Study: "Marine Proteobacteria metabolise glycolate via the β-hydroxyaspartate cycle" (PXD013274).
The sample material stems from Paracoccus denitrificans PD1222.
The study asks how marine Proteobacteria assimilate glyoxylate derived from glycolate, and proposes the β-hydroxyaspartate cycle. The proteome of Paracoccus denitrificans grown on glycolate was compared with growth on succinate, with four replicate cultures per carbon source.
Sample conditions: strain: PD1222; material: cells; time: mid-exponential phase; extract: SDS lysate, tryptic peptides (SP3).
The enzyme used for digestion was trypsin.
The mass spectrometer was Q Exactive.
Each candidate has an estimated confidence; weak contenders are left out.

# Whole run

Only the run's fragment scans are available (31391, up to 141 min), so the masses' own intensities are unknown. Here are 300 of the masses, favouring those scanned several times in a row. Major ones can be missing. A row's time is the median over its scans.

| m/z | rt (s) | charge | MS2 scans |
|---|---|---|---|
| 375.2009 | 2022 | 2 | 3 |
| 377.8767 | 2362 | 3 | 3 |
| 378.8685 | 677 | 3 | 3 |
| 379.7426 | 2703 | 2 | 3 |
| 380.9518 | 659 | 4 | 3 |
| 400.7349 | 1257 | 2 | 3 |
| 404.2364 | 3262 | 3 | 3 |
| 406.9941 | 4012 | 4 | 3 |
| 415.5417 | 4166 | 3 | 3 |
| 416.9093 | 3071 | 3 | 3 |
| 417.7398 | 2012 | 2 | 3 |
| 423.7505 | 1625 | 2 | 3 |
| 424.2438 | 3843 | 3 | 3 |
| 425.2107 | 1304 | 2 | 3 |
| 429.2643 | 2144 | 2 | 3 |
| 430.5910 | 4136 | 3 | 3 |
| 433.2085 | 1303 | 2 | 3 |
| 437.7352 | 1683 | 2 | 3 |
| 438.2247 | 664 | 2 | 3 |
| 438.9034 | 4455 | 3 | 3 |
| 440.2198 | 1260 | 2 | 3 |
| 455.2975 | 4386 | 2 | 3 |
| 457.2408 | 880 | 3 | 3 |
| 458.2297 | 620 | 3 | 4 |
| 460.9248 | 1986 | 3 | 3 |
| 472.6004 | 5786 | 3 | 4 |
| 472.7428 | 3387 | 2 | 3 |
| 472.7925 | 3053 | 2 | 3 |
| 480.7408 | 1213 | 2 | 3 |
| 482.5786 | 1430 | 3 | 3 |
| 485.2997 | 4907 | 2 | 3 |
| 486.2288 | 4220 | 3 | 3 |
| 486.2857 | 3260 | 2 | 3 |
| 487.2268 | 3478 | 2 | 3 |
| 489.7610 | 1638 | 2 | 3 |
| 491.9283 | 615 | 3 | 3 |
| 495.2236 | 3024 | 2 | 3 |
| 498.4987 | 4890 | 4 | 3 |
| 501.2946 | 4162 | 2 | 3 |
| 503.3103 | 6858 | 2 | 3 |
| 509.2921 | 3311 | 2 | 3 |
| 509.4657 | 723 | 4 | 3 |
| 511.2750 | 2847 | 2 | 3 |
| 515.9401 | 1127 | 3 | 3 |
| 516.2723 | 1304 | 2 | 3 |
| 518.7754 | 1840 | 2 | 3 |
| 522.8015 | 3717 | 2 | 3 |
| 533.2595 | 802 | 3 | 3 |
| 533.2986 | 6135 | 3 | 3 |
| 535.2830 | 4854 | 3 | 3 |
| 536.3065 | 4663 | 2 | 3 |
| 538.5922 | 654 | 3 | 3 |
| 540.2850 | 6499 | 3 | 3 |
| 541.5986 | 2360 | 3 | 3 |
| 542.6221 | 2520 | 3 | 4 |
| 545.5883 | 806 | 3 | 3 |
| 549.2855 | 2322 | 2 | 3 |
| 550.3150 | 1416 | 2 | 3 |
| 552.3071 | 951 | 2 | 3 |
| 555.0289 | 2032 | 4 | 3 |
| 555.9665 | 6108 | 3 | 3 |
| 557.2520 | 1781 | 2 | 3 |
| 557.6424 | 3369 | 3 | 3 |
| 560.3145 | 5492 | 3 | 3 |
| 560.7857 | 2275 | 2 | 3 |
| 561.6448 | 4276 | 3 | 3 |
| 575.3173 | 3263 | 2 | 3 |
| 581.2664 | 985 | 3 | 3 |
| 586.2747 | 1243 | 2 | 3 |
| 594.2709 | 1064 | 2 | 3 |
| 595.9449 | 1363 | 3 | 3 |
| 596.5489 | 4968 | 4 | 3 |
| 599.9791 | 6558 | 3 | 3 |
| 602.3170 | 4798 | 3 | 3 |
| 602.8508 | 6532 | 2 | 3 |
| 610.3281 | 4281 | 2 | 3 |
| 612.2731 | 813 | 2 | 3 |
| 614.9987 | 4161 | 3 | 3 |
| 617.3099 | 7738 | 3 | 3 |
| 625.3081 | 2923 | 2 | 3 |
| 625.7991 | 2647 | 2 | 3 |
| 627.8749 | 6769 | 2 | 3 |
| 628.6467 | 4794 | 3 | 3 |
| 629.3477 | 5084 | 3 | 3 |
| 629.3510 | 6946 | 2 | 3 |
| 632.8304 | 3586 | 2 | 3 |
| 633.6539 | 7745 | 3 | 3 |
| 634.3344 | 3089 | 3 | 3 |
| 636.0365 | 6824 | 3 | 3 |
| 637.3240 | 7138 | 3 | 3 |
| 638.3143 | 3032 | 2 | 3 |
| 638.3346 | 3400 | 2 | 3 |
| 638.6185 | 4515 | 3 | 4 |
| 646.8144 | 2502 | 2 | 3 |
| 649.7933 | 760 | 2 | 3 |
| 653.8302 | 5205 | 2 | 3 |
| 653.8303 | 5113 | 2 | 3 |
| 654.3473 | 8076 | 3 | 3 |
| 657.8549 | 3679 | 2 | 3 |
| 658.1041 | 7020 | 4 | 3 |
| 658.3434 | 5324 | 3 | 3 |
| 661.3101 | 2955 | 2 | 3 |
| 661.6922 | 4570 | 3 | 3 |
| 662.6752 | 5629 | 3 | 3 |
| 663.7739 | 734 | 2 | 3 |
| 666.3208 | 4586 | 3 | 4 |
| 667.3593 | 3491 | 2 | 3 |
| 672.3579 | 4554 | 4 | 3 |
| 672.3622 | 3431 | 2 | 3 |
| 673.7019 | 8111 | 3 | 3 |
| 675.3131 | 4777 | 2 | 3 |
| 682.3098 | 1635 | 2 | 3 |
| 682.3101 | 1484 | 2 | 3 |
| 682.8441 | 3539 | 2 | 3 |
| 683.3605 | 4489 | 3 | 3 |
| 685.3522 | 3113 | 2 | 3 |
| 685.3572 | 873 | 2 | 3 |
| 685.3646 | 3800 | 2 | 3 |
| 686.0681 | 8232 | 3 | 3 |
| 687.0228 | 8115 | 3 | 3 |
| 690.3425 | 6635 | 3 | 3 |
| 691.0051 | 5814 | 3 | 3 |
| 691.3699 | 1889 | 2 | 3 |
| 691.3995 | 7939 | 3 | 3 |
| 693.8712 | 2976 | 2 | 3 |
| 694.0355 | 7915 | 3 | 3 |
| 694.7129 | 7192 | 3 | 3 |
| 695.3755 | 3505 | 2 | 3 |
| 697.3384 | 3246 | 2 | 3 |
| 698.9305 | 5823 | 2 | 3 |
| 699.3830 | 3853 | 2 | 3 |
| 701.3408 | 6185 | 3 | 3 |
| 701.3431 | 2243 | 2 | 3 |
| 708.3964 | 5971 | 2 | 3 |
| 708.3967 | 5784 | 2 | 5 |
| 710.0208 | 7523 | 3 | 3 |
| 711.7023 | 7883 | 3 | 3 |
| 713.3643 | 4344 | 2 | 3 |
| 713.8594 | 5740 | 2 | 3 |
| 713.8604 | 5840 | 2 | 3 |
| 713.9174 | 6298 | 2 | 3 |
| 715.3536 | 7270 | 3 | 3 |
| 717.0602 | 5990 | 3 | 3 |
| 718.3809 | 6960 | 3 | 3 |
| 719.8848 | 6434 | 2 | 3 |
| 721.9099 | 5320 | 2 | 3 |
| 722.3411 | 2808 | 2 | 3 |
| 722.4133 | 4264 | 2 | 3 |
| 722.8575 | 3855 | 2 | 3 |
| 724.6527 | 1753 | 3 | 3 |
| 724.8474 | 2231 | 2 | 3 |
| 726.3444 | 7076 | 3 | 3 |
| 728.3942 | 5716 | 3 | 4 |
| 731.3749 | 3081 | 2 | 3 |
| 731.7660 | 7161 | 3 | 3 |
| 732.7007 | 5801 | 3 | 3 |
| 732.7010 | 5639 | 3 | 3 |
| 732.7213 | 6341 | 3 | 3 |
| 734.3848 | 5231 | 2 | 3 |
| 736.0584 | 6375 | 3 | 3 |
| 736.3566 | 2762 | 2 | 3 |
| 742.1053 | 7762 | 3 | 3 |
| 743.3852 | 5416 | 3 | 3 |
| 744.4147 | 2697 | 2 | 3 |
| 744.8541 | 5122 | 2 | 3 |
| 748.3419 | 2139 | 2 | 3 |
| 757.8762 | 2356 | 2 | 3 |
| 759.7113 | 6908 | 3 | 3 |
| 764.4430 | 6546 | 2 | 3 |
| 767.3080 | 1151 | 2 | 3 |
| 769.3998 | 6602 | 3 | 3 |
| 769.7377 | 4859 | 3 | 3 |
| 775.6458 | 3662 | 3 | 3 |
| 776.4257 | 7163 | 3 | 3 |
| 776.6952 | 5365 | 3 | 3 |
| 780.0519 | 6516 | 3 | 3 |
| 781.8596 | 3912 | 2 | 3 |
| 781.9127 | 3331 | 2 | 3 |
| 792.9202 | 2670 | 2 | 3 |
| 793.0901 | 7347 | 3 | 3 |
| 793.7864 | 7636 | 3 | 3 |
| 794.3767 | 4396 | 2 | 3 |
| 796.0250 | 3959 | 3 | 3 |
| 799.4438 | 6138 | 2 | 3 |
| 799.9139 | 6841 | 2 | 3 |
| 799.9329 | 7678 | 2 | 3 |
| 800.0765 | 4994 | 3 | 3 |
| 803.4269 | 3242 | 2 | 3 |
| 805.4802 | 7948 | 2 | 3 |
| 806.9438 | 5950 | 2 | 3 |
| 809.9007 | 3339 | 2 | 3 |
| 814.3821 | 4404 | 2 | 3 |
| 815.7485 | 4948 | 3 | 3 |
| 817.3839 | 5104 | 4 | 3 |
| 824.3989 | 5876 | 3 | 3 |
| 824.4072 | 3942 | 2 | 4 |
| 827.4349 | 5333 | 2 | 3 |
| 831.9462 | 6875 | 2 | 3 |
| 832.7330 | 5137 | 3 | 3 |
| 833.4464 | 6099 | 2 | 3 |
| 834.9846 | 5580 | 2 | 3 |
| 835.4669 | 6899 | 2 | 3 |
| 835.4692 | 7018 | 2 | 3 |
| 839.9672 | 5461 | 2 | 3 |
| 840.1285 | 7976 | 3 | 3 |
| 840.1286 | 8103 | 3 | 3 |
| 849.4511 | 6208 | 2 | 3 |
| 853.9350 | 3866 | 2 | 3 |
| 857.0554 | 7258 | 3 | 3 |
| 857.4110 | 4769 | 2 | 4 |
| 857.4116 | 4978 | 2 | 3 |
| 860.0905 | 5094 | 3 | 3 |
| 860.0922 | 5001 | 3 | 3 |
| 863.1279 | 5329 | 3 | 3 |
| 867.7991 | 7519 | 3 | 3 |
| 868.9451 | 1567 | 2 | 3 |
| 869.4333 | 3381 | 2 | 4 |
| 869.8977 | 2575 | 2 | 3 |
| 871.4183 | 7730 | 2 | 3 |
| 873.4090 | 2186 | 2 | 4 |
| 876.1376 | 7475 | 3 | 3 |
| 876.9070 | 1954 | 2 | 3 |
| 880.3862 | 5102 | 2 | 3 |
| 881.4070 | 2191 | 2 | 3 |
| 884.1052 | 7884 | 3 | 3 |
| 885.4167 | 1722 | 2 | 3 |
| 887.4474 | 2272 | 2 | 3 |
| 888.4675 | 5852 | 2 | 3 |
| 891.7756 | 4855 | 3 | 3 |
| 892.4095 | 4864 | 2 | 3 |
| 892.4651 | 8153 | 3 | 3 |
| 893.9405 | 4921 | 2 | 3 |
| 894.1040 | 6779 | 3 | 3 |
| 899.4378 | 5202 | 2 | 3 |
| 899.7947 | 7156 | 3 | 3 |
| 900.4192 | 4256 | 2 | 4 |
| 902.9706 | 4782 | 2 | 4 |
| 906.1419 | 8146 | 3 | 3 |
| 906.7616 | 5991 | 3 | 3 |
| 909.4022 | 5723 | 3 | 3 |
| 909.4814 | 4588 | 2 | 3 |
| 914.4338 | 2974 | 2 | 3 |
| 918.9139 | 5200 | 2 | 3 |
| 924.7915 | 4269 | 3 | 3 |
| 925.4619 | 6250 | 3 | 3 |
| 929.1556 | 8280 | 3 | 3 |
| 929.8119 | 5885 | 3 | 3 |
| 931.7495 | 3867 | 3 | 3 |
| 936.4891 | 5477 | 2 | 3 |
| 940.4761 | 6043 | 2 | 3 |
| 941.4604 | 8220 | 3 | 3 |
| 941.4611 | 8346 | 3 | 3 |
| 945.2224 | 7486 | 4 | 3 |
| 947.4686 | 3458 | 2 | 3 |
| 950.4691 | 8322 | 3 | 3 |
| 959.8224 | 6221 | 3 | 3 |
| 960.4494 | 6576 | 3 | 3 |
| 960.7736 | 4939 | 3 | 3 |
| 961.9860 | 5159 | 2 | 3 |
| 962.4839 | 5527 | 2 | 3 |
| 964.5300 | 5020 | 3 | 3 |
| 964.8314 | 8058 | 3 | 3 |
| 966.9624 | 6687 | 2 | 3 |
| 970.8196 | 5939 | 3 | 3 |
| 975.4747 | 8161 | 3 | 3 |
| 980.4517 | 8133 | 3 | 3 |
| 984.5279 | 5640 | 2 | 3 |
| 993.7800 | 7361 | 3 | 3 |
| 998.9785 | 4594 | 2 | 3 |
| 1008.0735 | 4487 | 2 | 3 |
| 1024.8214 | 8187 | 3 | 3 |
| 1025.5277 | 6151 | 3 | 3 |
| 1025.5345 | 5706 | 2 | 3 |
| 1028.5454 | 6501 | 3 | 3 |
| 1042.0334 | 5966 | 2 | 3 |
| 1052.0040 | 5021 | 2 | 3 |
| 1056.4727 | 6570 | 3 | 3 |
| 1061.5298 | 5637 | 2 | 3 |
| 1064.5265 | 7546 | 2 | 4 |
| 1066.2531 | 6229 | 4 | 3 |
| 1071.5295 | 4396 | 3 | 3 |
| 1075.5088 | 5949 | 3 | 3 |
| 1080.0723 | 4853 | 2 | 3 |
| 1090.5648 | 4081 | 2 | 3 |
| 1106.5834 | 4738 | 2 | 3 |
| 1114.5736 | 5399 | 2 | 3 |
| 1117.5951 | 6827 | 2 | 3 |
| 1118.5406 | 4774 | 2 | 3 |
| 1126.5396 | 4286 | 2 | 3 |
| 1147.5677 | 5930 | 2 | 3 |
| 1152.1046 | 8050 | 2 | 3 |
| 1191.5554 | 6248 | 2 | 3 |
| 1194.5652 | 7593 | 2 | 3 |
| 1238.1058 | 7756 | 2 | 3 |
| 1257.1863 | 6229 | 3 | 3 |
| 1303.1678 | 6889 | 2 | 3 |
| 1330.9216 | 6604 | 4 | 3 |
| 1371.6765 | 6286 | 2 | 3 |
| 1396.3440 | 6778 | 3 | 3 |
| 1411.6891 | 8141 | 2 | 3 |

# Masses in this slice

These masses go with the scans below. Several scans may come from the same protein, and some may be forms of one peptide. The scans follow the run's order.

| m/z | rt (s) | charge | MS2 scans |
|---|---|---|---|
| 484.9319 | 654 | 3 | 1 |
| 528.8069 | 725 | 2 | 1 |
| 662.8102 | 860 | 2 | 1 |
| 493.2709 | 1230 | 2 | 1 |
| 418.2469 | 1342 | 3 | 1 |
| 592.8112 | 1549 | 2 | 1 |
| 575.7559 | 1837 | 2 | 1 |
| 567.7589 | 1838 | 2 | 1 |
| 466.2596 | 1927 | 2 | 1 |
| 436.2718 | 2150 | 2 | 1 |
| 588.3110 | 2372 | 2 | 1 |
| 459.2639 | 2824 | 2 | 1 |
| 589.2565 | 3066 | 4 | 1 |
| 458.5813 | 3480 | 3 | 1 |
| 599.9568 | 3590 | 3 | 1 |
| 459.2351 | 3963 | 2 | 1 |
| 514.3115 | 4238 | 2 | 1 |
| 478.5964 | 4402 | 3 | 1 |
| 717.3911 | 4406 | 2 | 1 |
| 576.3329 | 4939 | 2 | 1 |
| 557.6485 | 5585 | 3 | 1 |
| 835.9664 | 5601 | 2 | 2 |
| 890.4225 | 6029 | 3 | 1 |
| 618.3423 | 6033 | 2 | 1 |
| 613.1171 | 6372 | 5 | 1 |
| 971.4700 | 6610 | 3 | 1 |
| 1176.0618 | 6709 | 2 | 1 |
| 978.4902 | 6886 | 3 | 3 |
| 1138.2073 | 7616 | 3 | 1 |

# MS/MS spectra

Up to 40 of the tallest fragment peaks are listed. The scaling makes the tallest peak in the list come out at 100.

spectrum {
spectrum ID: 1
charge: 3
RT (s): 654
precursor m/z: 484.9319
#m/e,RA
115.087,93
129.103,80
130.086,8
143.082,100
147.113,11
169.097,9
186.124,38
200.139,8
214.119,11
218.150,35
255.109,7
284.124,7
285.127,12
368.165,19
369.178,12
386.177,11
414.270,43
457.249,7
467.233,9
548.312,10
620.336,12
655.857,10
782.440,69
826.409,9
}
Matched peaks:
| m/z | ion |
|---|---|
| 115.087 | a2 |
| 129.103 | y1-H2O |
| 130.086 | y1-NH3 |
| 143.082 | b2 |
| 147.113 | y1 |
| 169.097 | internal PA |
| 186.124 | a3 |
| 200.139 | y2-H2O |
| 214.119 | b3 |
| 218.150 | y2 |
| 369.178 | internal PAAE |
| 414.270 | y4 |
| 548.312 | y12²⁺ |
| 620.336 | y14²⁺ |
| 655.857 | y15²⁺ |
| 782.440 | y8 |
Proposed sequence: AAAGSGAGKPAAEPVAK (strong, 90%)
From: Poly(R)-hydroxyalkanoic acid synthase, class I (Pden_0958, A1B0M5)

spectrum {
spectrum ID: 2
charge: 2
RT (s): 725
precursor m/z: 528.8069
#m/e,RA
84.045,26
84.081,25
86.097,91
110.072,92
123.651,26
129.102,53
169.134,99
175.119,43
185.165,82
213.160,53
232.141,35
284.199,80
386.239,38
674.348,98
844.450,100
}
Matched peaks:
| m/z | ion |
|---|---|
| 84.045 | imm Q-NH3 |
| 86.097 | imm L/I |
| 110.072 | imm H |
| 175.119 | y1 |
| 185.165 | a2 |
| 213.160 | b2 |
| 284.199 | b3 |
| 674.348 | y5 |
| 844.450 | y7 |
Proposed sequence: VIAVHQPHR (very strong, 98%)
From: UDP-N-acetylmuramate--L-alanine ligase (murC, A1BAL4)

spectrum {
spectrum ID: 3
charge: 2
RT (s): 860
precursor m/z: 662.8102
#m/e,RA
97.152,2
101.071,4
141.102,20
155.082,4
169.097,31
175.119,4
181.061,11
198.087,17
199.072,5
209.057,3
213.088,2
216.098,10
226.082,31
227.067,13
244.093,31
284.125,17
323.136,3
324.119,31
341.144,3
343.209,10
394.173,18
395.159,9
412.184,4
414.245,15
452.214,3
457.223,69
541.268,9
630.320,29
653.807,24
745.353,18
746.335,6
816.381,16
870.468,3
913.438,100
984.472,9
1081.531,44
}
Matched peaks:
| m/z | ion |
|---|---|
| 101.071 | a1 |
| 141.102 | internal PA-CO |
| 169.097 | internal PA |
| 175.119 | y1 |
| 213.088 | internal DP |
| 216.098 | a2 |
| 226.082 | b2-H2O |
| 227.067 | b2-NH3 |
| 244.093 | b2 |
| 284.125 | internal DPA |
| 323.136 | b3-H2O |
| 324.119 | b3-NH3 |
| 341.144 | b3 |
| 343.209 | y3 |
| 394.173 | b4-H2O |
| 395.159 | b4-NH3 |
| 412.184 | b4 |
| 414.245 | y4 |
| 452.214 | internal PAPAD |
| 457.223 | y9²⁺ |
| 541.268 | y11²⁺ |
| 630.320 | y6 |
| 653.807 | precursor-H2O²⁺ |
| 745.353 | y7 |
| 816.381 | y8 |
| 913.438 | y9 |
| 984.472 | y10 |
| 1081.531 | y11 |
Proposed sequence: QDPAPADSEAPAR (very strong, 99%)
From: Poly(R)-hydroxyalkanoic acid synthase, class I (Pden_0958, A1B0M5)

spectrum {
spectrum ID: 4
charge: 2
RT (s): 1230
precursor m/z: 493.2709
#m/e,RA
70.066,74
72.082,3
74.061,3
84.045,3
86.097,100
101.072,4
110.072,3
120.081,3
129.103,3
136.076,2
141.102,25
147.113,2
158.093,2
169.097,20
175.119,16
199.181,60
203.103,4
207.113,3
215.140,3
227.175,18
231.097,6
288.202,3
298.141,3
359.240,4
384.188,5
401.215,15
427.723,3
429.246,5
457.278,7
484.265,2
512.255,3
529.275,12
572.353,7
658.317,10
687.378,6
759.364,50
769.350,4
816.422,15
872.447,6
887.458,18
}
Matched peaks:
| m/z | ion |
|---|---|
| 70.066 | imm P |
| 74.061 | imm T |
| 84.045 | imm E-H2O |
| 86.097 | imm L/I |
| 101.072 | imm Q |
| 158.093 | y1-NH3 |
| 175.119 | y1 |
| 199.181 | a2 |
| 203.103 | internal TE-CO |
| 215.140 | internal LT |
| 227.175 | b2 |
| 231.097 | internal TE |
| 384.188 | y3-NH3 |
| 401.215 | y3 |
| 427.723 | y7-H2O²⁺ |
| 484.265 | precursor-H2O²⁺ |
| 529.275 | y4 |
| 658.317 | y5 |
| 759.364 | y6 |
| 872.447 | y7 |
Proposed sequence: LLTEQPER (very strong, 99%)
From: Poly(R)-hydroxyalkanoic acid synthase, class I (Pden_0958, A1B0M5)

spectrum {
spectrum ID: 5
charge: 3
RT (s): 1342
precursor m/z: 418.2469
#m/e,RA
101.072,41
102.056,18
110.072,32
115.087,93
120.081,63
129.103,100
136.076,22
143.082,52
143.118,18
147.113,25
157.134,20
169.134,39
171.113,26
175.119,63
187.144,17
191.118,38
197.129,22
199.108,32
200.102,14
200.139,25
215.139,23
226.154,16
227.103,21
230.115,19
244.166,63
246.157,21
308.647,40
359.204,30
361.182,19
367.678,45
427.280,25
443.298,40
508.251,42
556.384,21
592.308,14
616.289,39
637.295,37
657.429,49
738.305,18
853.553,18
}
Matched peaks:
| m/z | ion |
|---|---|
| 101.072 | imm Q |
| 102.056 | imm E |
| 115.087 | a2 |
| 129.103 | y1-H2O |
| 143.082 | b2 |
| 147.113 | y1 |
| 226.154 | y2-H2O |
| 244.166 | y2 |
| 427.280 | y8²⁺ |
| 443.298 | y4 |
| 556.384 | y5 |
| 657.429 | y6 |
| 853.553 | y8 |
Proposed sequence: AAQEPVTLAKPK (very strong, 99%)
From: Poly(R)-hydroxyalkanoic acid synthase, class I (Pden_0958, A1B0M5)

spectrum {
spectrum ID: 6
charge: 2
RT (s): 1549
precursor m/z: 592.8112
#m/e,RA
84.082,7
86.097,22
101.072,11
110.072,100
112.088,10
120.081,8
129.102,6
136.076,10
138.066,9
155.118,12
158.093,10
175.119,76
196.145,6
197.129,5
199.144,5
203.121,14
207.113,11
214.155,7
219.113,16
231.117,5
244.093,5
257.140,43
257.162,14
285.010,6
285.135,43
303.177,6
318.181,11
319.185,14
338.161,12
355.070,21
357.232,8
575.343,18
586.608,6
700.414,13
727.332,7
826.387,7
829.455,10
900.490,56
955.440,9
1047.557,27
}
Matched peaks:
| m/z | ion |
|---|---|
| 86.097 | imm L/I |
| 101.072 | imm Q |
| 110.072 | imm H |
| 112.088 | imm R-NH3 |
| 120.081 | imm F |
| 158.093 | y1-NH3 |
| 175.119 | y1 |
| 219.113 | internal FA |
| 257.140 | a2 |
| 285.135 | b2 |
| 338.161 | b3-H2O |
| 700.414 | y7 |
| 826.387 | b8 |
| 829.455 | y8 |
| 900.490 | y9 |
| 1047.557 | y10 |
Proposed sequence: HFAEAQAALAR (very strong, 99%)
From: Poly(R)-hydroxyalkanoic acid synthase, class I (Pden_0958, A1B0M5)

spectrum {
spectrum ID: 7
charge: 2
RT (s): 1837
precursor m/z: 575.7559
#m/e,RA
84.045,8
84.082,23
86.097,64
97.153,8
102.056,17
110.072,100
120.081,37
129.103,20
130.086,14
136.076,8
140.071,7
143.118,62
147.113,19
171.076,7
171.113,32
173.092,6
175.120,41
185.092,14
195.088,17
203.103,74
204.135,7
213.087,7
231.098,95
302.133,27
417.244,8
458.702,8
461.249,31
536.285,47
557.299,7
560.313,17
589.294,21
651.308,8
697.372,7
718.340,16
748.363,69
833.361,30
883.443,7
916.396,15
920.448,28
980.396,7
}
Matched peaks:
| m/z | ion |
|---|---|
| 84.045 | imm E-H2O |
| 86.097 | imm L/I |
| 102.056 | imm E |
| 143.118 | a2 |
| 171.113 | b2 |
| 175.120 | y1 |
| 417.244 | y3 |
| 589.294 | y5 |
| 718.340 | y6 |
| 833.361 | y7 |
| 916.396 | y8-CH4SO |
| 980.396 | y8 |
Proposed sequence: AVM(ox)DEGDLER (very strong, 99%)
From: UDP-N-acetylmuramate--L-alanine ligase (murC, A1BAL4)

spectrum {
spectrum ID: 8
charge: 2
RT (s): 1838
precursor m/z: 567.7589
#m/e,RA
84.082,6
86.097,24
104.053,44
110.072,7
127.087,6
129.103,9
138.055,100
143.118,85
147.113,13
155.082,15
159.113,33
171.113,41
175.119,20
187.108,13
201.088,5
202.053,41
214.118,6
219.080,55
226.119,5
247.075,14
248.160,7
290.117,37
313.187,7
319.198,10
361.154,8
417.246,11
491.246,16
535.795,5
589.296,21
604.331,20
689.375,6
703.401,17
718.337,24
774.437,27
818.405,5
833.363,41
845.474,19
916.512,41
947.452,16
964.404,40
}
Relative to scan 7, this peptide measures about 15.99 Da lighter. Shared peaks include that scan's b2, y1, y3, y5, y6 and y7. Shifted by that mass: scan 7's y8 to 964.404.
Matched peaks:
| m/z | ion |
|---|---|
| 86.097 | imm L/I |
| 104.053 | imm M |
| 143.118 | a2 |
| 171.113 | b2 |
| 175.119 | y1 |
| 417.246 | y3 |
| 589.296 | y5 |
| 718.337 | y6 |
| 833.363 | y7 |
| 964.404 | y8 |
Proposed sequence: AVMDEGDLER (very strong, 99%)
From: UDP-N-acetylmuramate--L-alanine ligase (murC, A1BAL4)
Probably mixed in: AM(ox)AAAVLGDATK, 2+, precursor 567.80. Ions: y1 147.113, b2 219.080, y2 248.160, b3 290.117, y3 319.198, b4 361.154, y5 491.246, y6 604.331, y7 703.401, y8 774.437, y9 845.474, y10 916.512

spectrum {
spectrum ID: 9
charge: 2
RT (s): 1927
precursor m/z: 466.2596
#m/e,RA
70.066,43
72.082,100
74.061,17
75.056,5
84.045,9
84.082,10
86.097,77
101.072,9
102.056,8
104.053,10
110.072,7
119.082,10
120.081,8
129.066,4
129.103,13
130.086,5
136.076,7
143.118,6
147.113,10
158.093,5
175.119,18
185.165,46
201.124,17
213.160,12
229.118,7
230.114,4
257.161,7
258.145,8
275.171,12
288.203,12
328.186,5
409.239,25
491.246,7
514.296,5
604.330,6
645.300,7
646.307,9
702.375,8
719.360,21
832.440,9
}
Matched peaks:
| m/z | ion |
|---|---|
| 72.082 | imm V |
| 74.061 | imm T |
| 84.045 | imm Q-NH3 |
| 84.082 | imm K-NH3 |
| 86.097 | imm L/I |
| 101.072 | imm Q |
| 129.103 | y1-H2O |
| 130.086 | y1-NH3 |
| 147.113 | y1 |
| 185.165 | a2 |
| 201.124 | internal LD-CO |
| 213.160 | b2 |
| 229.118 | internal LD |
| 257.161 | y2-H2O |
| 258.145 | y2-NH3 |
| 275.171 | y2 |
| 328.186 | b3 |
| 491.246 | y4 |
| 604.330 | y5 |
| 719.360 | y6 |
| 832.440 | y7 |
Proposed sequence: VLDLTDQK (very strong, 99%)
From: Poly(R)-hydroxyalkanoic acid synthase, class I (Pden_0958, A1B0M5)

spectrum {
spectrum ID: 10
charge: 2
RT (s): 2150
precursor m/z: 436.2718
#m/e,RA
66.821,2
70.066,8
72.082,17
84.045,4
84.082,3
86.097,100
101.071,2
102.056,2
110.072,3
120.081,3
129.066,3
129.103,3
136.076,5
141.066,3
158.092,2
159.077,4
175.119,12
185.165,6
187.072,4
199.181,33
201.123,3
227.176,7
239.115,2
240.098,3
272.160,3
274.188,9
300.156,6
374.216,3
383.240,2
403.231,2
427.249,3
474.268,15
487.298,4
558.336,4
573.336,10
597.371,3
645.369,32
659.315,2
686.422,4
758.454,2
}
Matched peaks:
| m/z | ion |
|---|---|
| 84.045 | imm Q-NH3 |
| 86.097 | imm L/I |
| 101.071 | imm Q |
| 141.066 | internal SA-H2O |
| 158.092 | y1-NH3 |
| 159.077 | internal SA |
| 175.119 | y1 |
| 199.181 | a2 |
| 201.123 | internal IS |
| 227.176 | b2 |
| 272.160 | internal ISA |
| 374.216 | y3 |
| 487.298 | y4 |
| 558.336 | y5 |
| 645.369 | y6 |
| 758.454 | y7 |
Proposed sequence: LISALAQR (very strong, 99%)
From: Poly(R)-hydroxyalkanoic acid synthase, class I (Pden_0958, A1B0M5)

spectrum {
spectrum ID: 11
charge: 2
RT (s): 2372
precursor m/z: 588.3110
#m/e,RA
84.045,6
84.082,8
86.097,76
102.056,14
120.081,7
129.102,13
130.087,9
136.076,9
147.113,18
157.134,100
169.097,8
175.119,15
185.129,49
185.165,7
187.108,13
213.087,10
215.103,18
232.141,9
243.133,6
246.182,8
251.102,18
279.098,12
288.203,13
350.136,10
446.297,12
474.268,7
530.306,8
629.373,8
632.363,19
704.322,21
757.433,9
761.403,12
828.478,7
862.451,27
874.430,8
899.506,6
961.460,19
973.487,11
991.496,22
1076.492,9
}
Matched peaks:
| m/z | ion |
|---|---|
| 84.045 | imm E-H2O |
| 84.082 | imm K-NH3 |
| 86.097 | imm L/I |
| 102.056 | imm E |
| 129.102 | y1-H2O |
| 130.087 | y1-NH3 |
| 147.113 | y1 |
| 157.134 | a2 |
| 185.129 | b2 |
| 243.133 | internal LE |
| 246.182 | y2 |
| 446.297 | y4 |
| 632.363 | y6 |
| 761.403 | y7 |
| 862.451 | y8 |
| 973.487 | y9-H2O |
| 991.496 | y9 |
Proposed sequence: ALETEGESLVK (very strong, 99%)
From: Poly(R)-hydroxyalkanoic acid synthase, class I (Pden_0958, A1B0M5)
Probably mixed in: VDSGLDDLEGR, 2+, precursor 588.28. Ions: y1 175.119, b2 215.103, y2 232.141, y4 474.268, y6 704.322, y8 874.430, y9 961.460, y10 1076.492

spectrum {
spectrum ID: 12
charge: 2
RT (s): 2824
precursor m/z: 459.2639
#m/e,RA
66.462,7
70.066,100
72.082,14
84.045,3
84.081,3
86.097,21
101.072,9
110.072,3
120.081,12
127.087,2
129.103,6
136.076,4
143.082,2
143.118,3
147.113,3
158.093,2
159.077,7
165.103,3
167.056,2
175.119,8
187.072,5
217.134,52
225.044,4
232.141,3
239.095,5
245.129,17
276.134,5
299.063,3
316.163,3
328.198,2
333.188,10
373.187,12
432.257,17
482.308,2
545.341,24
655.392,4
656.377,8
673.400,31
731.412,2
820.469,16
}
Matched peaks:
| m/z | ion |
|---|---|
| 70.066 | imm P |
| 72.082 | imm V |
| 84.045 | imm Q-NH3 |
| 86.097 | imm L/I |
| 101.072 | imm Q |
| 120.081 | imm F |
| 158.093 | y1-NH3 |
| 159.077 | internal TG |
| 175.119 | y1 |
| 217.134 | a2 |
| 232.141 | y2 |
| 245.129 | b2 |
| 276.134 | internal FQ |
| 316.163 | y3-NH3 |
| 328.198 | y6-H2O²⁺ |
| 333.188 | y3 |
| 373.187 | b3 |
| 432.257 | y4 |
| 545.341 | y5 |
| 655.392 | y6-H2O |
| 656.377 | y6-NH3 |
| 673.400 | y6 |
| 820.469 | y7 |
Proposed sequence: PFQLVTGR (strong, 90%)

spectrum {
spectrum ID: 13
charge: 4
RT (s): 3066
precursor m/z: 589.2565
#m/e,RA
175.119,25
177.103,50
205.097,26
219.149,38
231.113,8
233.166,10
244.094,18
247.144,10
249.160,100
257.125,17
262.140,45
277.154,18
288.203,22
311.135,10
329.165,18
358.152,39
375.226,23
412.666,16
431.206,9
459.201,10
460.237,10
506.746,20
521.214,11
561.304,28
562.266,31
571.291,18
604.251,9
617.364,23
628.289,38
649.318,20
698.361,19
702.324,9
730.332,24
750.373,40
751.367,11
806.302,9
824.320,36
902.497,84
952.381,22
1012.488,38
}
Matched peaks:
| m/z | ion |
|---|---|
| 177.103 | internal GF-CO |
| 205.097 | internal GF |
| 244.094 | internal DQ |
| 262.140 | y2 |
| 358.152 | b3 |
| 375.226 | y3 |
| 412.666 | b7²⁺ |
| 459.201 | internal GHYT |
| 506.746 | y8²⁺ |
| 521.214 | b4 |
| 561.304 | y4 |
| 562.266 | y9-NH3²⁺ |
| 604.251 | b5-H2O |
| 628.289 | y10²⁺ |
| 698.361 | y5 |
| 730.332 | y12²⁺ |
| 806.302 | b7-H2O |
| 824.320 | b7 |
| 952.381 | b9 |
| 1012.488 | y8 |
Proposed sequence: YGHYTSDAGFDQGEQHWLDK (very strong, 99%)
From: Poly(R)-hydroxyalkanoic acid synthase, class I (Pden_0958, A1B0M5)

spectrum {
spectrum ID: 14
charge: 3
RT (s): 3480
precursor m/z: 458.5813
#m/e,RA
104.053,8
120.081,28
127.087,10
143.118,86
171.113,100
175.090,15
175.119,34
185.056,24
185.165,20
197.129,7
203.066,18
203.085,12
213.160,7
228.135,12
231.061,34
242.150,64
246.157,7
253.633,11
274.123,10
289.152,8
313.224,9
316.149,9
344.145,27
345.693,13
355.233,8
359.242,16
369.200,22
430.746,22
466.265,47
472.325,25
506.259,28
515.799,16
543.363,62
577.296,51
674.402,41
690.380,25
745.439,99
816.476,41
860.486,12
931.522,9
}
Matched peaks:
| m/z | ion |
|---|---|
| 175.119 | y1 |
| 203.066 | a2 |
| 228.135 | internal VAG |
| 231.061 | b2 |
| 242.150 | internal AGL |
| 253.633 | y4²⁺ |
| 289.152 | y5²⁺ |
| 316.149 | a3 |
| 344.145 | b3 |
| 345.693 | y6²⁺ |
| 355.233 | internal AGLI |
| 369.200 | y3 |
| 430.746 | y8²⁺ |
| 466.265 | y9²⁺ |
| 506.259 | y4 |
| 515.799 | y10²⁺ |
| 577.296 | y5 |
| 690.380 | y6 |
| 860.486 | y8 |
| 931.522 | y9 |
Proposed sequence: DDLVAGLIAHGHR (very strong, 99%)
From: UDP-N-acetylmuramate--L-alanine ligase (murC, A1BAL4)

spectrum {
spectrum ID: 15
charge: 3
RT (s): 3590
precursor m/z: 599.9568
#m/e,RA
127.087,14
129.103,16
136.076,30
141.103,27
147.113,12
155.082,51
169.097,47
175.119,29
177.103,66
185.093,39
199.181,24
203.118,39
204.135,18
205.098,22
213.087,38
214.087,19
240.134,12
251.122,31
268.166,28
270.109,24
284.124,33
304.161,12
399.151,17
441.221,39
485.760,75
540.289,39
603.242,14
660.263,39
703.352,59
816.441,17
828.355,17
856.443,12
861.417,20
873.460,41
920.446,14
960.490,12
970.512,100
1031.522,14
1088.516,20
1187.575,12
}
Matched peaks:
| m/z | ion |
|---|---|
| 127.087 | internal PG-CO |
| 136.076 | imm Y |
| 141.103 | internal PA-CO |
| 155.082 | internal PG |
| 169.097 | internal PA |
| 175.119 | y1 |
| 177.103 | internal GF-CO |
| 185.093 | a2 |
| 205.098 | internal GF |
| 213.087 | b2 |
| 268.166 | internal PGL |
| 270.109 | b3 |
| 284.124 | internal PGE |
| 304.161 | y2 |
| 399.151 | b4 |
| 441.221 | y3 |
| 485.760 | y8²⁺ |
| 540.289 | y4 |
| 603.242 | b6 |
| 660.263 | b7 |
| 703.352 | y5 |
| 816.441 | y6 |
| 828.355 | b9 |
| 873.460 | y7 |
| 970.512 | y8 |
Proposed sequence: DPGEGFGPAPGLYVHER (strong, 90%); PDGEGFGPAPGLYVHER (very weak, 5%)
Two adjacent residues could be the other way round.
From: Poly(R)-hydroxyalkanoic acid synthase, class I (Pden_0958, A1B0M5)

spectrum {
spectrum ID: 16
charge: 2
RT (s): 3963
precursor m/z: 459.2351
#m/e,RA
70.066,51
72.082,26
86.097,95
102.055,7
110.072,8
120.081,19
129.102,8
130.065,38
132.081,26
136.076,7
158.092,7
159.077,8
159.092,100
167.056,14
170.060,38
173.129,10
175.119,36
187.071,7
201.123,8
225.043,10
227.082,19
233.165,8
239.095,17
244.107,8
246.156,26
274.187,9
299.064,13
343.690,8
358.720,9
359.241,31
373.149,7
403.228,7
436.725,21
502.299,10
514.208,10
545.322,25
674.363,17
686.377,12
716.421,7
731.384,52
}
Matched peaks:
| m/z | ion |
|---|---|
| 86.097 | imm L/I |
| 102.055 | imm E |
| 158.092 | y1-NH3 |
| 159.077 | internal GE-CO |
| 159.092 | imm W |
| 175.119 | y1 |
| 187.071 | internal GE |
| 244.107 | b2 |
| 246.156 | y2 |
| 359.241 | y3 |
| 373.149 | b3 |
| 545.322 | y4 |
| 674.363 | y5 |
| 731.384 | y6 |
Proposed sequence: WGEWLAR (very strong, 99%)
From: Poly(R)-hydroxyalkanoic acid synthase, class I (Pden_0958, A1B0M5)

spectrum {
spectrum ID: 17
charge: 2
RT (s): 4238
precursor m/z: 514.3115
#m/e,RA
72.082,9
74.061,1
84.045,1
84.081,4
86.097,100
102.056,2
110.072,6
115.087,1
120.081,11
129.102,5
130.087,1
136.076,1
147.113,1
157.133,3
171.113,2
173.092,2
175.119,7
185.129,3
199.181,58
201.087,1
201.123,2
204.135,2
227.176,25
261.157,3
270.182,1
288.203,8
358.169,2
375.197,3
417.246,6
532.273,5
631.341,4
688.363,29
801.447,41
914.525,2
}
Matched peaks:
| m/z | ion |
|---|---|
| 72.082 | imm V |
| 84.045 | imm E-H2O |
| 86.097 | imm L/I |
| 102.056 | imm E |
| 171.113 | internal IG |
| 175.119 | y1 |
| 199.181 | a2 |
| 227.176 | b2 |
| 270.182 | internal IGV |
| 288.203 | y2 |
| 417.246 | y3 |
| 532.273 | y4 |
| 631.341 | y5 |
| 688.363 | y6 |
| 801.447 | y7 |
| 914.525 | y8 |
Proposed sequence: LIIGVDEIR (very strong, 99%)
From: Amino acid/amide ABC transporter membrane protein 1, HAAT family (Pden_3929, A1B901)

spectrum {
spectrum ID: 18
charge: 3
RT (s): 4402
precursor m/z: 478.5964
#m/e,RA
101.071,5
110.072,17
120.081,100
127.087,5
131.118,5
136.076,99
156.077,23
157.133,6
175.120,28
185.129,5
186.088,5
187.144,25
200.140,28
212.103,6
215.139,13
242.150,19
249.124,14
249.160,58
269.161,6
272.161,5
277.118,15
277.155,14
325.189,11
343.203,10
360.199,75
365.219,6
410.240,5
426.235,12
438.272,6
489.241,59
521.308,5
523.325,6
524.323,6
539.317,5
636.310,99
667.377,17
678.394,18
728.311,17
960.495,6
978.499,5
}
Matched peaks:
| m/z | ion |
|---|---|
| 101.071 | imm Q |
| 120.081 | imm F |
| 175.120 | y1 |
| 186.088 | internal GQ |
| 187.144 | internal TL-CO |
| 215.139 | internal TL |
| 242.150 | b2 |
| 249.124 | internal FE-CO |
| 272.161 | internal TLG |
| 277.118 | internal FE |
| 325.189 | b3-H2O |
| 360.199 | y3 |
| 438.272 | b4-H2O |
| 489.241 | y4 |
| 636.310 | y5 |
| 667.377 | b7-H2O |
| 960.495 | y9-H2O |
| 978.499 | y9 |
Proposed sequence: LQTLGATIFEGQR (very strong, 99%)
From: UDP-N-acetylmuramate--L-alanine ligase (murC, A1BAL4)

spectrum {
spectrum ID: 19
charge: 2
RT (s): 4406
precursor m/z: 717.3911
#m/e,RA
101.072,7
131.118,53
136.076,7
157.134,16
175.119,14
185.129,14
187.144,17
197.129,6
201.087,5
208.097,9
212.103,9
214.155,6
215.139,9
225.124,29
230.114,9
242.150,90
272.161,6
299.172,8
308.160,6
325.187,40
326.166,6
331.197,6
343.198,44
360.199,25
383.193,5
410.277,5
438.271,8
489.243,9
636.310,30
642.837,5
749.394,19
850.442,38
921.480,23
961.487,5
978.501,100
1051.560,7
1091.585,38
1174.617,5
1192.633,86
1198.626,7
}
The same neutral mass as scan 18, in a different charge state and at about the same time. The peaks in common include scan 18's b2, y1, y3, y4, y5 and y9.
Matched peaks:
| m/z | ion |
|---|---|
| 101.072 | imm Q |
| 175.119 | y1 |
| 187.144 | internal TL-CO |
| 197.129 | internal TL-H2O |
| 212.103 | internal QT-H2O |
| 214.155 | a2 |
| 215.139 | internal TL |
| 225.124 | b2-NH3 |
| 230.114 | internal QT |
| 242.150 | b2 |
| 272.161 | internal TLG |
| 325.187 | b3-H2O |
| 343.198 | b3 |
| 360.199 | y3 |
| 438.271 | b4-H2O |
| 489.243 | y4 |
| 636.310 | y5 |
| 749.394 | y6 |
| 850.442 | y7 |
| 921.480 | y8 |
| 978.501 | y9 |
| 1091.585 | y10 |
| 1174.617 | y11-H2O |
| 1192.633 | y11 |
Proposed sequence: LQTLGATIFEGQR (very strong, 99%)
From: UDP-N-acetylmuramate--L-alanine ligase (murC, A1BAL4)

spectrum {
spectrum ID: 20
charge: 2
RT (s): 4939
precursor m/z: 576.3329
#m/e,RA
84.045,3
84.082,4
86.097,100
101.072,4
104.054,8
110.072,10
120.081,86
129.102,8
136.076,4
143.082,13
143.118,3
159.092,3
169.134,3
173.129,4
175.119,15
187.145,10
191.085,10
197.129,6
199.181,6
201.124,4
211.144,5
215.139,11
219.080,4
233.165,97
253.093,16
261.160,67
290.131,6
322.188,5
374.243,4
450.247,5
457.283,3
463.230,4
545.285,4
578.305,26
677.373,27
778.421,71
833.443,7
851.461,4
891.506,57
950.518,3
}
Matched peaks:
| m/z | ion |
|---|---|
| 84.045 | imm Q-NH3 |
| 86.097 | imm L/I |
| 101.072 | imm Q |
| 120.081 | imm F |
| 173.129 | internal TV-CO |
| 175.119 | y1 |
| 187.145 | internal IT-CO |
| 197.129 | internal IT-H2O |
| 201.124 | internal TV |
| 215.139 | internal IT |
| 233.165 | a2 |
| 261.160 | b2 |
| 322.188 | y2 |
| 374.243 | b3 |
| 450.247 | y3 |
| 457.283 | b4-H2O |
| 578.305 | y4 |
| 677.373 | y5 |
| 778.421 | y6 |
| 891.506 | y7 |
Proposed sequence: FLITVQQFR (very strong, 99%)
From: Amino acid/amide ABC transporter membrane protein 1, HAAT family (Pden_3929, A1B901)

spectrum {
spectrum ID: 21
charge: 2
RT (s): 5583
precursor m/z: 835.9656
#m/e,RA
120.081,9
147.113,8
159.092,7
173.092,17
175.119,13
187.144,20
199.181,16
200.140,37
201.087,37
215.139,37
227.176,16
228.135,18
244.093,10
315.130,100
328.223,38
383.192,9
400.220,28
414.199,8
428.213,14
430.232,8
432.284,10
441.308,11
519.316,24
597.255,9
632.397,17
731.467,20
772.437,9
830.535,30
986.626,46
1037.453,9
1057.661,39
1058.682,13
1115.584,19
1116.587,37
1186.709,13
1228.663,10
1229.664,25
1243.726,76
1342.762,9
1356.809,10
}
Matched peaks:
| m/z | ion |
|---|---|
| 147.113 | y1 |
| 173.092 | a2 |
| 200.140 | internal NI-CO |
| 201.087 | b2 |
| 228.135 | internal NI |
| 244.093 | internal EN |
| 315.130 | b3 |
| 400.220 | a4 |
| 414.199 | internal ENIG |
| 428.213 | b4 |
| 432.284 | y4 |
| 519.316 | y5 |
| 597.255 | b6-NH3 |
| 632.397 | y6 |
| 731.467 | y7 |
| 830.535 | y8 |
| 986.626 | y10 |
| 1057.661 | y11 |
| 1186.709 | y12 |
| 1243.726 | y13 |
| 1356.809 | y14 |
Proposed sequence: AENIGEAGVVVISTAIK (strong, 90%)
From: UDP-N-acetylmuramate--L-alanine ligase (murC, A1BAL4)
Probably mixed in: TILILGTNAGQADLIR, 2+, precursor 834.98. Ions: y1 175.119, b2 215.139, b3 328.223, b4 441.308, y7 772.437, y11 1115.584, y12 1228.663

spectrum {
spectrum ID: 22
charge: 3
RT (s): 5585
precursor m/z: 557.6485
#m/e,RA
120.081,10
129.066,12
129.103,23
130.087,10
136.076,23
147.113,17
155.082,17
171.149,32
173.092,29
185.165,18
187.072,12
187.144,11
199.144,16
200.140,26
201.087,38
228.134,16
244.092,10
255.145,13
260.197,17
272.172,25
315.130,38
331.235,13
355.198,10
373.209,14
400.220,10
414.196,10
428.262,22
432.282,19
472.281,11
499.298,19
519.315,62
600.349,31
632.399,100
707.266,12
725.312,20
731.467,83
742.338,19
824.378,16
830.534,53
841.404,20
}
The same neutral mass as scan 21, at another charge and at about the same time. Recurring here: scan 21's b2, b3, y1, y4, y5, y6, y7 and y8.
Matched peaks:
| m/z | ion |
|---|---|
| 129.066 | internal AG |
| 129.103 | y1-H2O |
| 130.087 | y1-NH3 |
| 147.113 | y1 |
| 171.149 | internal VV-CO |
| 173.092 | a2 |
| 187.072 | internal GE |
| 199.144 | internal VV |
| 200.140 | internal NI-CO |
| 201.087 | b2 |
| 228.134 | internal NI |
| 244.092 | internal EN |
| 260.197 | y2 |
| 315.130 | b3 |
| 331.235 | y3 |
| 373.209 | internal ISTA |
| 414.196 | internal ENIG |
| 432.282 | y4 |
| 519.315 | y5 |
| 632.399 | y6 |
| 725.312 | b8-NH3 |
| 731.467 | y7 |
| 742.338 | b8 |
| 824.378 | b9-NH3 |
| 830.534 | y8 |
| 841.404 | b9 |
Proposed sequence: AENIGEAGVVVISTAIK (very strong, 99%)
From: UDP-N-acetylmuramate--L-alanine ligase (murC, A1BAL4)

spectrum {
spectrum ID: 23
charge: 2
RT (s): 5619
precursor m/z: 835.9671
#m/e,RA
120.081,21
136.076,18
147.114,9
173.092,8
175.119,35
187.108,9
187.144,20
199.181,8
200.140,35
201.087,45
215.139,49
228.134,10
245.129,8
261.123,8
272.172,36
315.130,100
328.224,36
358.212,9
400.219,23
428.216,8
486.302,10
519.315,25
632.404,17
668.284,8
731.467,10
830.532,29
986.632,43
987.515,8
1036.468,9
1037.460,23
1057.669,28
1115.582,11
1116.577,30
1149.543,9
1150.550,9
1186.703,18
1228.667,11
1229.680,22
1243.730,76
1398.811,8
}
The same precursor as scan 21. The peaks in common include scan 21's y5, y6, y7, y8, y10, y11, y12 and y13.
Matched peaks:
| m/z | ion |
|---|---|
| 147.114 | y1 |
| 173.092 | a2 |
| 200.140 | internal NI-CO |
| 201.087 | b2 |
| 228.134 | internal NI |
| 315.130 | b3 |
| 400.219 | a4 |
| 428.216 | b4 |
| 519.315 | y5 |
| 632.404 | y6 |
| 668.284 | b7-NH3 |
| 731.467 | y7 |
| 830.532 | y8 |
| 986.632 | y10 |
| 1057.669 | y11 |
| 1186.703 | y12 |
| 1243.730 | y13 |
Proposed sequence: AENIGEAGVVVISTAIK (very strong, 99%)
From: UDP-N-acetylmuramate--L-alanine ligase (murC, A1BAL4)

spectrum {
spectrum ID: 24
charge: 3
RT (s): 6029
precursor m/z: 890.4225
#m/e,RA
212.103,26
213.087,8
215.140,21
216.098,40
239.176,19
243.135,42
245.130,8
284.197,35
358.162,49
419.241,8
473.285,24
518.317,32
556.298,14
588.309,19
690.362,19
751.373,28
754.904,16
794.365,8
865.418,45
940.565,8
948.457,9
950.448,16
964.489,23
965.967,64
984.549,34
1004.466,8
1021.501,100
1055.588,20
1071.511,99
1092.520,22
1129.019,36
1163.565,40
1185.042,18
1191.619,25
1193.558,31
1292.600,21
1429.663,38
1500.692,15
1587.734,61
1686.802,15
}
Matched peaks:
| m/z | ion |
|---|---|
| 212.103 | internal PN |
| 213.087 | internal DP |
| 215.140 | internal IE-CO |
| 243.135 | internal IE |
| 245.130 | internal PF |
| 284.197 | b3 |
| 358.162 | internal IED |
| 518.317 | y4 |
| 690.362 | y6 |
| 794.365 | y15²⁺ |
| 950.448 | y8 |
| 965.967 | y18²⁺ |
| 1004.466 | y9-NH3 |
| 1021.501 | y9 |
| 1071.511 | y20²⁺ |
| 1092.520 | y10 |
| 1129.019 | y21²⁺ |
| 1163.565 | y11 |
| 1185.042 | y22-NH3²⁺ |
| 1193.558 | y22²⁺ |
| 1292.600 | y12 |
| 1429.663 | y13 |
| 1500.692 | y14 |
| 1587.734 | y15 |
| 1686.802 | y16 |
Proposed sequence: GIIEDPNPFVSAHEAAAMEGDIMVR (strong, 90%)
From: TRAP transporter small permease protein (Pden_1565, A1B2C1)
Probably mixed in: TNLEAYIANNDRDSNETDNAFGIGVNYDLGGAR, 4+, precursor 890.66. Ions: b2 216.098, y5 473.285, y6 588.309, y7 751.373, y8 865.418, y9 964.489, y12 1191.619

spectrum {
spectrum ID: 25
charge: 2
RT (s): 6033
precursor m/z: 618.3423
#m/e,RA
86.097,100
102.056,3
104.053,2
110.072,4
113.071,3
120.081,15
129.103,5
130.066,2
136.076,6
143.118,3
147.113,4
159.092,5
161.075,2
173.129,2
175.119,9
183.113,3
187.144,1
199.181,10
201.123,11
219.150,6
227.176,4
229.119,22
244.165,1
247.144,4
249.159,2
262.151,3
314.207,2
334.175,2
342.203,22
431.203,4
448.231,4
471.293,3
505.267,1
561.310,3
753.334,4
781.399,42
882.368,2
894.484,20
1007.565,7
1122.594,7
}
Matched peaks:
| m/z | ion |
|---|---|
| 86.097 | imm L/I |
| 136.076 | imm Y |
| 159.092 | imm W |
| 175.119 | y1 |
| 199.181 | internal II-CO |
| 201.123 | a2 |
| 227.176 | internal II |
| 229.119 | b2 |
| 262.151 | y2 |
| 314.207 | a3 |
| 334.175 | internal IYG |
| 342.203 | b3 |
| 431.203 | y3-NH3 |
| 448.231 | y3 |
| 505.267 | internal DIIY |
| 561.310 | y4 |
| 781.399 | y6 |
| 894.484 | y7 |
| 1007.565 | y8 |
| 1122.594 | y9 |
Proposed sequence: IDIIYGIWSR (very strong, 99%)
From: TRAP transporter small permease protein (Pden_1565, A1B2C1)

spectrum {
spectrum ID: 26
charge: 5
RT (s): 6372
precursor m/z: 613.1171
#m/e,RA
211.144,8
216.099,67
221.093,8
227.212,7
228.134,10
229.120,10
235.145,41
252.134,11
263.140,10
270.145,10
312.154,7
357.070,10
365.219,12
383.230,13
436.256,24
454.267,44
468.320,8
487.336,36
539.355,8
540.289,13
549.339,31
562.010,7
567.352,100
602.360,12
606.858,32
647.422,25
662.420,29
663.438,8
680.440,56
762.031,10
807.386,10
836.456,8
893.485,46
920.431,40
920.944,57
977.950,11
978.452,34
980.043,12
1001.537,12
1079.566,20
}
Matched peaks:
| m/z | ion |
|---|---|
| 211.144 | b2 |
| 216.099 | internal TN |
| 228.134 | internal NI |
| 229.120 | internal ID |
| 252.134 | internal PAT-H2O |
| 270.145 | internal PAT |
| 365.219 | b4-H2O |
| 383.230 | b4 |
| 454.267 | internal PATIA |
| 487.336 | y4 |
| 539.355 | a6 |
| 540.289 | y9²⁺ |
| 549.339 | b6-H2O |
| 567.352 | b6 |
| 602.360 | y5 |
| 662.420 | b7-H2O |
| 680.440 | b7 |
| 807.386 | y13²⁺ |
| 836.456 | y7 |
| 893.485 | y8 |
| 920.431 | y15²⁺ |
| 977.950 | y16²⁺ |
| 1079.566 | y9 |
Proposed sequence: LPATIAIVTNIDPEHMEHWGSFDALRK (strong, 85%)
From: UDP-N-acetylmuramate--L-alanine ligase (murC, A1BAL4)

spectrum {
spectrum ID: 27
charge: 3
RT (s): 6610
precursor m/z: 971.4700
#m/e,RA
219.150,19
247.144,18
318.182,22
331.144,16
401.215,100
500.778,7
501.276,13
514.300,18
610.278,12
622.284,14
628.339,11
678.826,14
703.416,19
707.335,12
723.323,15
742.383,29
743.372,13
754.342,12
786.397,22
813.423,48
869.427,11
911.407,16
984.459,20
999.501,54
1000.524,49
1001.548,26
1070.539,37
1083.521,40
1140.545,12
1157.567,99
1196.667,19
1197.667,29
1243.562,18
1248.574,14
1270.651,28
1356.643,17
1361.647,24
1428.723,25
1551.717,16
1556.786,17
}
Matched peaks:
| m/z | ion |
|---|---|
| 331.144 | internal C(cam)LG |
| 401.215 | y3 |
| 514.300 | y4 |
| 622.284 | b11²⁺ |
| 628.339 | y5 |
| 678.826 | b12²⁺ |
| 707.335 | b13²⁺ |
| 742.383 | y6 |
| 754.342 | b7 |
| 813.423 | y7 |
| 869.427 | b17-H2O²⁺ |
| 984.459 | b9 |
| 999.501 | y8 |
| 1070.539 | y9 |
| 1083.521 | b10 |
| 1140.545 | y10-NH3 |
| 1157.567 | y10 |
| 1243.562 | b11 |
| 1270.651 | y11 |
| 1356.643 | b12 |
| 1428.723 | y13 |
| 1556.786 | y15 |
Proposed sequence: EQARPGDMVVC(cam)LGAGTISAWANNLPER (strong, 90%)
From: UDP-N-acetylmuramate--L-alanine ligase (murC, A1BAL4)

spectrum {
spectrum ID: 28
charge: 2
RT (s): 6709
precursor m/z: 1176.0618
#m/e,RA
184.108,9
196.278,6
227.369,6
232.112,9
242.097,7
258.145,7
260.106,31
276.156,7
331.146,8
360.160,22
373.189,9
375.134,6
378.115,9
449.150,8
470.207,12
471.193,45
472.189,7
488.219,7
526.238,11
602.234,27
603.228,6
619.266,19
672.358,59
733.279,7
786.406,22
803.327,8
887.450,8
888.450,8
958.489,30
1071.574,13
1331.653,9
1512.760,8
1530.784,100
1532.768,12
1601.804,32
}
Matched peaks:
| m/z | ion |
|---|---|
| 232.112 | a2 |
| 242.097 | b2-H2O |
| 258.145 | y2-H2O |
| 260.106 | b2 |
| 276.156 | y2 |
| 360.160 | internal MID |
| 373.189 | b3 |
| 378.115 | internal DMM |
| 449.150 | internal DMMA |
| 470.207 | b4-H2O |
| 471.193 | b4-NH3 |
| 488.219 | b4 |
| 602.234 | b5-NH3 |
| 619.266 | b5 |
| 672.358 | y6 |
| 733.279 | b6-NH3 |
| 786.406 | y7 |
| 803.327 | b7-H2O |
| 887.450 | y8 |
| 888.450 | y8 isotope |
| 958.489 | y9 |
| 1071.574 | y10 |
| 1512.760 | y14-H2O |
| 1530.784 | y14 |
| 1601.804 | y15 |
Proposed sequence: QMIDMMAPTNFLATNPDALEK (very strong, 99%)
From: Poly(R)-hydroxyalkanoic acid synthase, class I (Pden_0958, A1B0M5)

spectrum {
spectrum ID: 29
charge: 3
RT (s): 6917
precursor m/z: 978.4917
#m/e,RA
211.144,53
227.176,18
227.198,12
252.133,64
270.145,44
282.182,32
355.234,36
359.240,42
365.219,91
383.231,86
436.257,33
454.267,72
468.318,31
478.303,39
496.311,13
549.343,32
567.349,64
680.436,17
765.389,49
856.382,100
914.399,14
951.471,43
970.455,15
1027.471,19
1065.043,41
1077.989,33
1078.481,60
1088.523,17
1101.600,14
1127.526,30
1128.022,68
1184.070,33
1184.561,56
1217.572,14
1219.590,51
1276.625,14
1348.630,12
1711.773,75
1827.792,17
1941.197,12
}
Compared with scan 26, the neutral mass is about 128.10 Da lighter. Recurring here: scan 26's b2, b4, b6 and b7. Shifted by that mass, divided by the ion's charge: scan 26's y4 to 359.240 (y3 here), y8 to 765.389 (y7 here), y9 to 951.471 (y8 here), y15²⁺ to 856.382 (y14²⁺ here).
Matched peaks:
| m/z | ion |
|---|---|
| 211.144 | b2 |
| 252.133 | internal PAT-H2O |
| 270.145 | internal PAT |
| 282.182 | b3 |
| 355.234 | a4 |
| 359.240 | y3 |
| 365.219 | b4-H2O |
| 383.231 | b4 |
| 454.267 | internal PATIA |
| 468.318 | a5 |
| 478.303 | b5-H2O |
| 496.311 | b5 |
| 549.343 | b6-H2O |
| 567.349 | b6 |
| 680.436 | b7 |
| 765.389 | y7 |
| 856.382 | y14²⁺ |
| 951.471 | y8 |
| 970.455 | y16²⁺ |
| 1027.471 | y17²⁺ |
| 1077.989 | y18²⁺ |
| 1088.523 | y9 |
| 1127.526 | y19²⁺ |
| 1128.022 | y19²⁺ isotope |
| 1184.070 | y20²⁺ |
| 1217.572 | y10 |
| 1219.590 | y21²⁺ |
| 1348.630 | y11 |
| 1711.773 | y14 |
Proposed sequence: LPATIAIVTNIDPEHMEHWGSFDALR (very strong, 99%)
From: UDP-N-acetylmuramate--L-alanine ligase (murC, A1BAL4)

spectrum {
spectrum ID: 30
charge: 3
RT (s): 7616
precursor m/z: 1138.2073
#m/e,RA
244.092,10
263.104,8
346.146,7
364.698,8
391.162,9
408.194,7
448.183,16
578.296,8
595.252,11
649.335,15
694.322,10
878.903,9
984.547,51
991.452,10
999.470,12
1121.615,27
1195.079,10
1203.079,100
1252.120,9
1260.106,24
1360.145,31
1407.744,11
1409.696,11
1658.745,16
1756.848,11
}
Matched peaks:
| m/z | ion |
|---|---|
| 244.092 | internal QD |
| 263.104 | internal DF |
| 391.162 | internal FQD |
| 408.194 | internal PFY |
| 448.183 | b4 |
| 578.296 | internal PFYGL |
| 595.252 | b5 |
| 649.335 | internal PFYGLA |
| 694.322 | b6 |
| 878.903 | y15²⁺ |
| 984.547 | y9 |
| 991.452 | b9-NH3 |
| 999.470 | y18²⁺ |
| 1121.615 | y10 |
| 1203.079 | y21²⁺ |
| 1360.145 | y24²⁺ |
| 1409.696 | y25²⁺ |
Proposed sequence: GFQDFVSNIPFYGLAVC(cam)C(cam)TDHPEVQSLVGR (strong, 90%)
From: UDP-N-acetylmuramate--L-alanine ligase (murC, A1BAL4)

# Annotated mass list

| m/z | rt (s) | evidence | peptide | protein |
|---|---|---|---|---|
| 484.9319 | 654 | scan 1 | AAAGSGAGKPAAEPVAK | Poly(R)-hydroxyalkanoic acid synthase, class I (A1B0M5) |
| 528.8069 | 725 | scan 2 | VIAVHQPHR | murC |
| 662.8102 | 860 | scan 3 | QDPAPADSEAPAR | Poly(R)-hydroxyalkanoic acid synthase, class I (A1B0M5) |
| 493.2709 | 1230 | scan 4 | LLTEQPER | Poly(R)-hydroxyalkanoic acid synthase, class I (A1B0M5) |
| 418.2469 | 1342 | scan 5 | AAQEPVTLAKPK | Poly(R)-hydroxyalkanoic acid synthase, class I (A1B0M5) |
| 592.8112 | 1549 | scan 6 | HFAEAQAALAR | Poly(R)-hydroxyalkanoic acid synthase, class I (A1B0M5) |
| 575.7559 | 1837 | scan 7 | AVM(ox)DEGDLER | murC |
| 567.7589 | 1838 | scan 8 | AVMDEGDLER | murC |
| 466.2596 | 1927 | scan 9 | VLDLTDQK | Poly(R)-hydroxyalkanoic acid synthase, class I (A1B0M5) |
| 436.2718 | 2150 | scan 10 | LISALAQR | Poly(R)-hydroxyalkanoic acid synthase, class I (A1B0M5) |
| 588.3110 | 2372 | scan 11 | ALETEGESLVK | Poly(R)-hydroxyalkanoic acid synthase, class I (A1B0M5) |
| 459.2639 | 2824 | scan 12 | PFQLVTGR | - |
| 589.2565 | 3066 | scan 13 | YGHYTSDAGFDQGEQHWLDK | Poly(R)-hydroxyalkanoic acid synthase, class I (A1B0M5) |
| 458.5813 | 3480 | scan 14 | DDLVAGLIAHGHR | murC |
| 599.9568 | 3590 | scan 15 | DPGEGFGPAPGLYVHER | Poly(R)-hydroxyalkanoic acid synthase, class I (A1B0M5) |
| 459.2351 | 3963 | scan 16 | WGEWLAR | Poly(R)-hydroxyalkanoic acid synthase, class I (A1B0M5) |
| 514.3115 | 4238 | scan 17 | LIIGVDEIR | Amino acid/amide ABC transporter membrane protein 1, HAAT family (A1B901) |
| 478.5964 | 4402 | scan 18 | LQTLGATIFEGQR | murC |
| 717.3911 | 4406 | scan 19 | LQTLGATIFEGQR | murC |
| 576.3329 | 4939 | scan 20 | FLITVQQFR | Amino acid/amide ABC transporter membrane protein 1, HAAT family (A1B901) |
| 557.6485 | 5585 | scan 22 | AENIGEAGVVVISTAIK | murC |
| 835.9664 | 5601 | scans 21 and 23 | AENIGEAGVVVISTAIK | murC |
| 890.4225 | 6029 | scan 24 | GIIEDPNPFVSAHEAAAMEGDIMVR | TRAP transporter small permease protein (A1B2C1) |
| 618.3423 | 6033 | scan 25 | IDIIYGIWSR | TRAP transporter small permease protein (A1B2C1) |
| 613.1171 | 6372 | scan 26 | LPATIAIVTNIDPEHMEHWGSFDALRK | murC |
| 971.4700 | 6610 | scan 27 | EQARPGDMVVC(cam)LGAGTISAWANNLPER | murC |
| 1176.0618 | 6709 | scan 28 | QMIDMMAPTNFLATNPDALEK | Poly(R)-hydroxyalkanoic acid synthase, class I (A1B0M5) |
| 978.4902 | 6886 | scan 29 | LPATIAIVTNIDPEHMEHWGSFDALR | murC |
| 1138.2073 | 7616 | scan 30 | GFQDFVSNIPFYGLAVC(cam)C(cam)TDHPEVQSLVGR | murC |

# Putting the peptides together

- Scans 1, 3, 4, 5, 6, 9, 10, 11, 13, 15, 16 and 28: 12 peptides of Poly(R)-hydroxyalkanoic acid synthase, class I (Pden_0958, A1B0M5). These scans cover residues 39-51, 63-91, 211-218, 243-250, 265-275, 340-371, 497-504, 709-728, 740-746 and 756-772 of its 773 residues.
- Scans 2, 7, 8, 14, 18, 19, 21, 22, 23, 26, 27, 29 and 30: 9 peptides of UDP-N-acetylmuramate--L-alanine ligase (murC, A1BAL4). These scans cover residues 52-81, 177-233, 366-374, 414-426, 430-439 and 443-469 of its 475 residues.
- Scans 17 and 20: 2 peptides of Amino acid/amide ABC transporter membrane protein 1, HAAT family (Pden_3929, A1B901). These scans cover residues 130-138 and 145-153 of its 333 residues.
- Scans 24 and 25: 2 peptides of TRAP transporter small permease protein (Pden_1565, A1B2C1). These scans cover residues 78-87 and 166-190 of its 207 residues.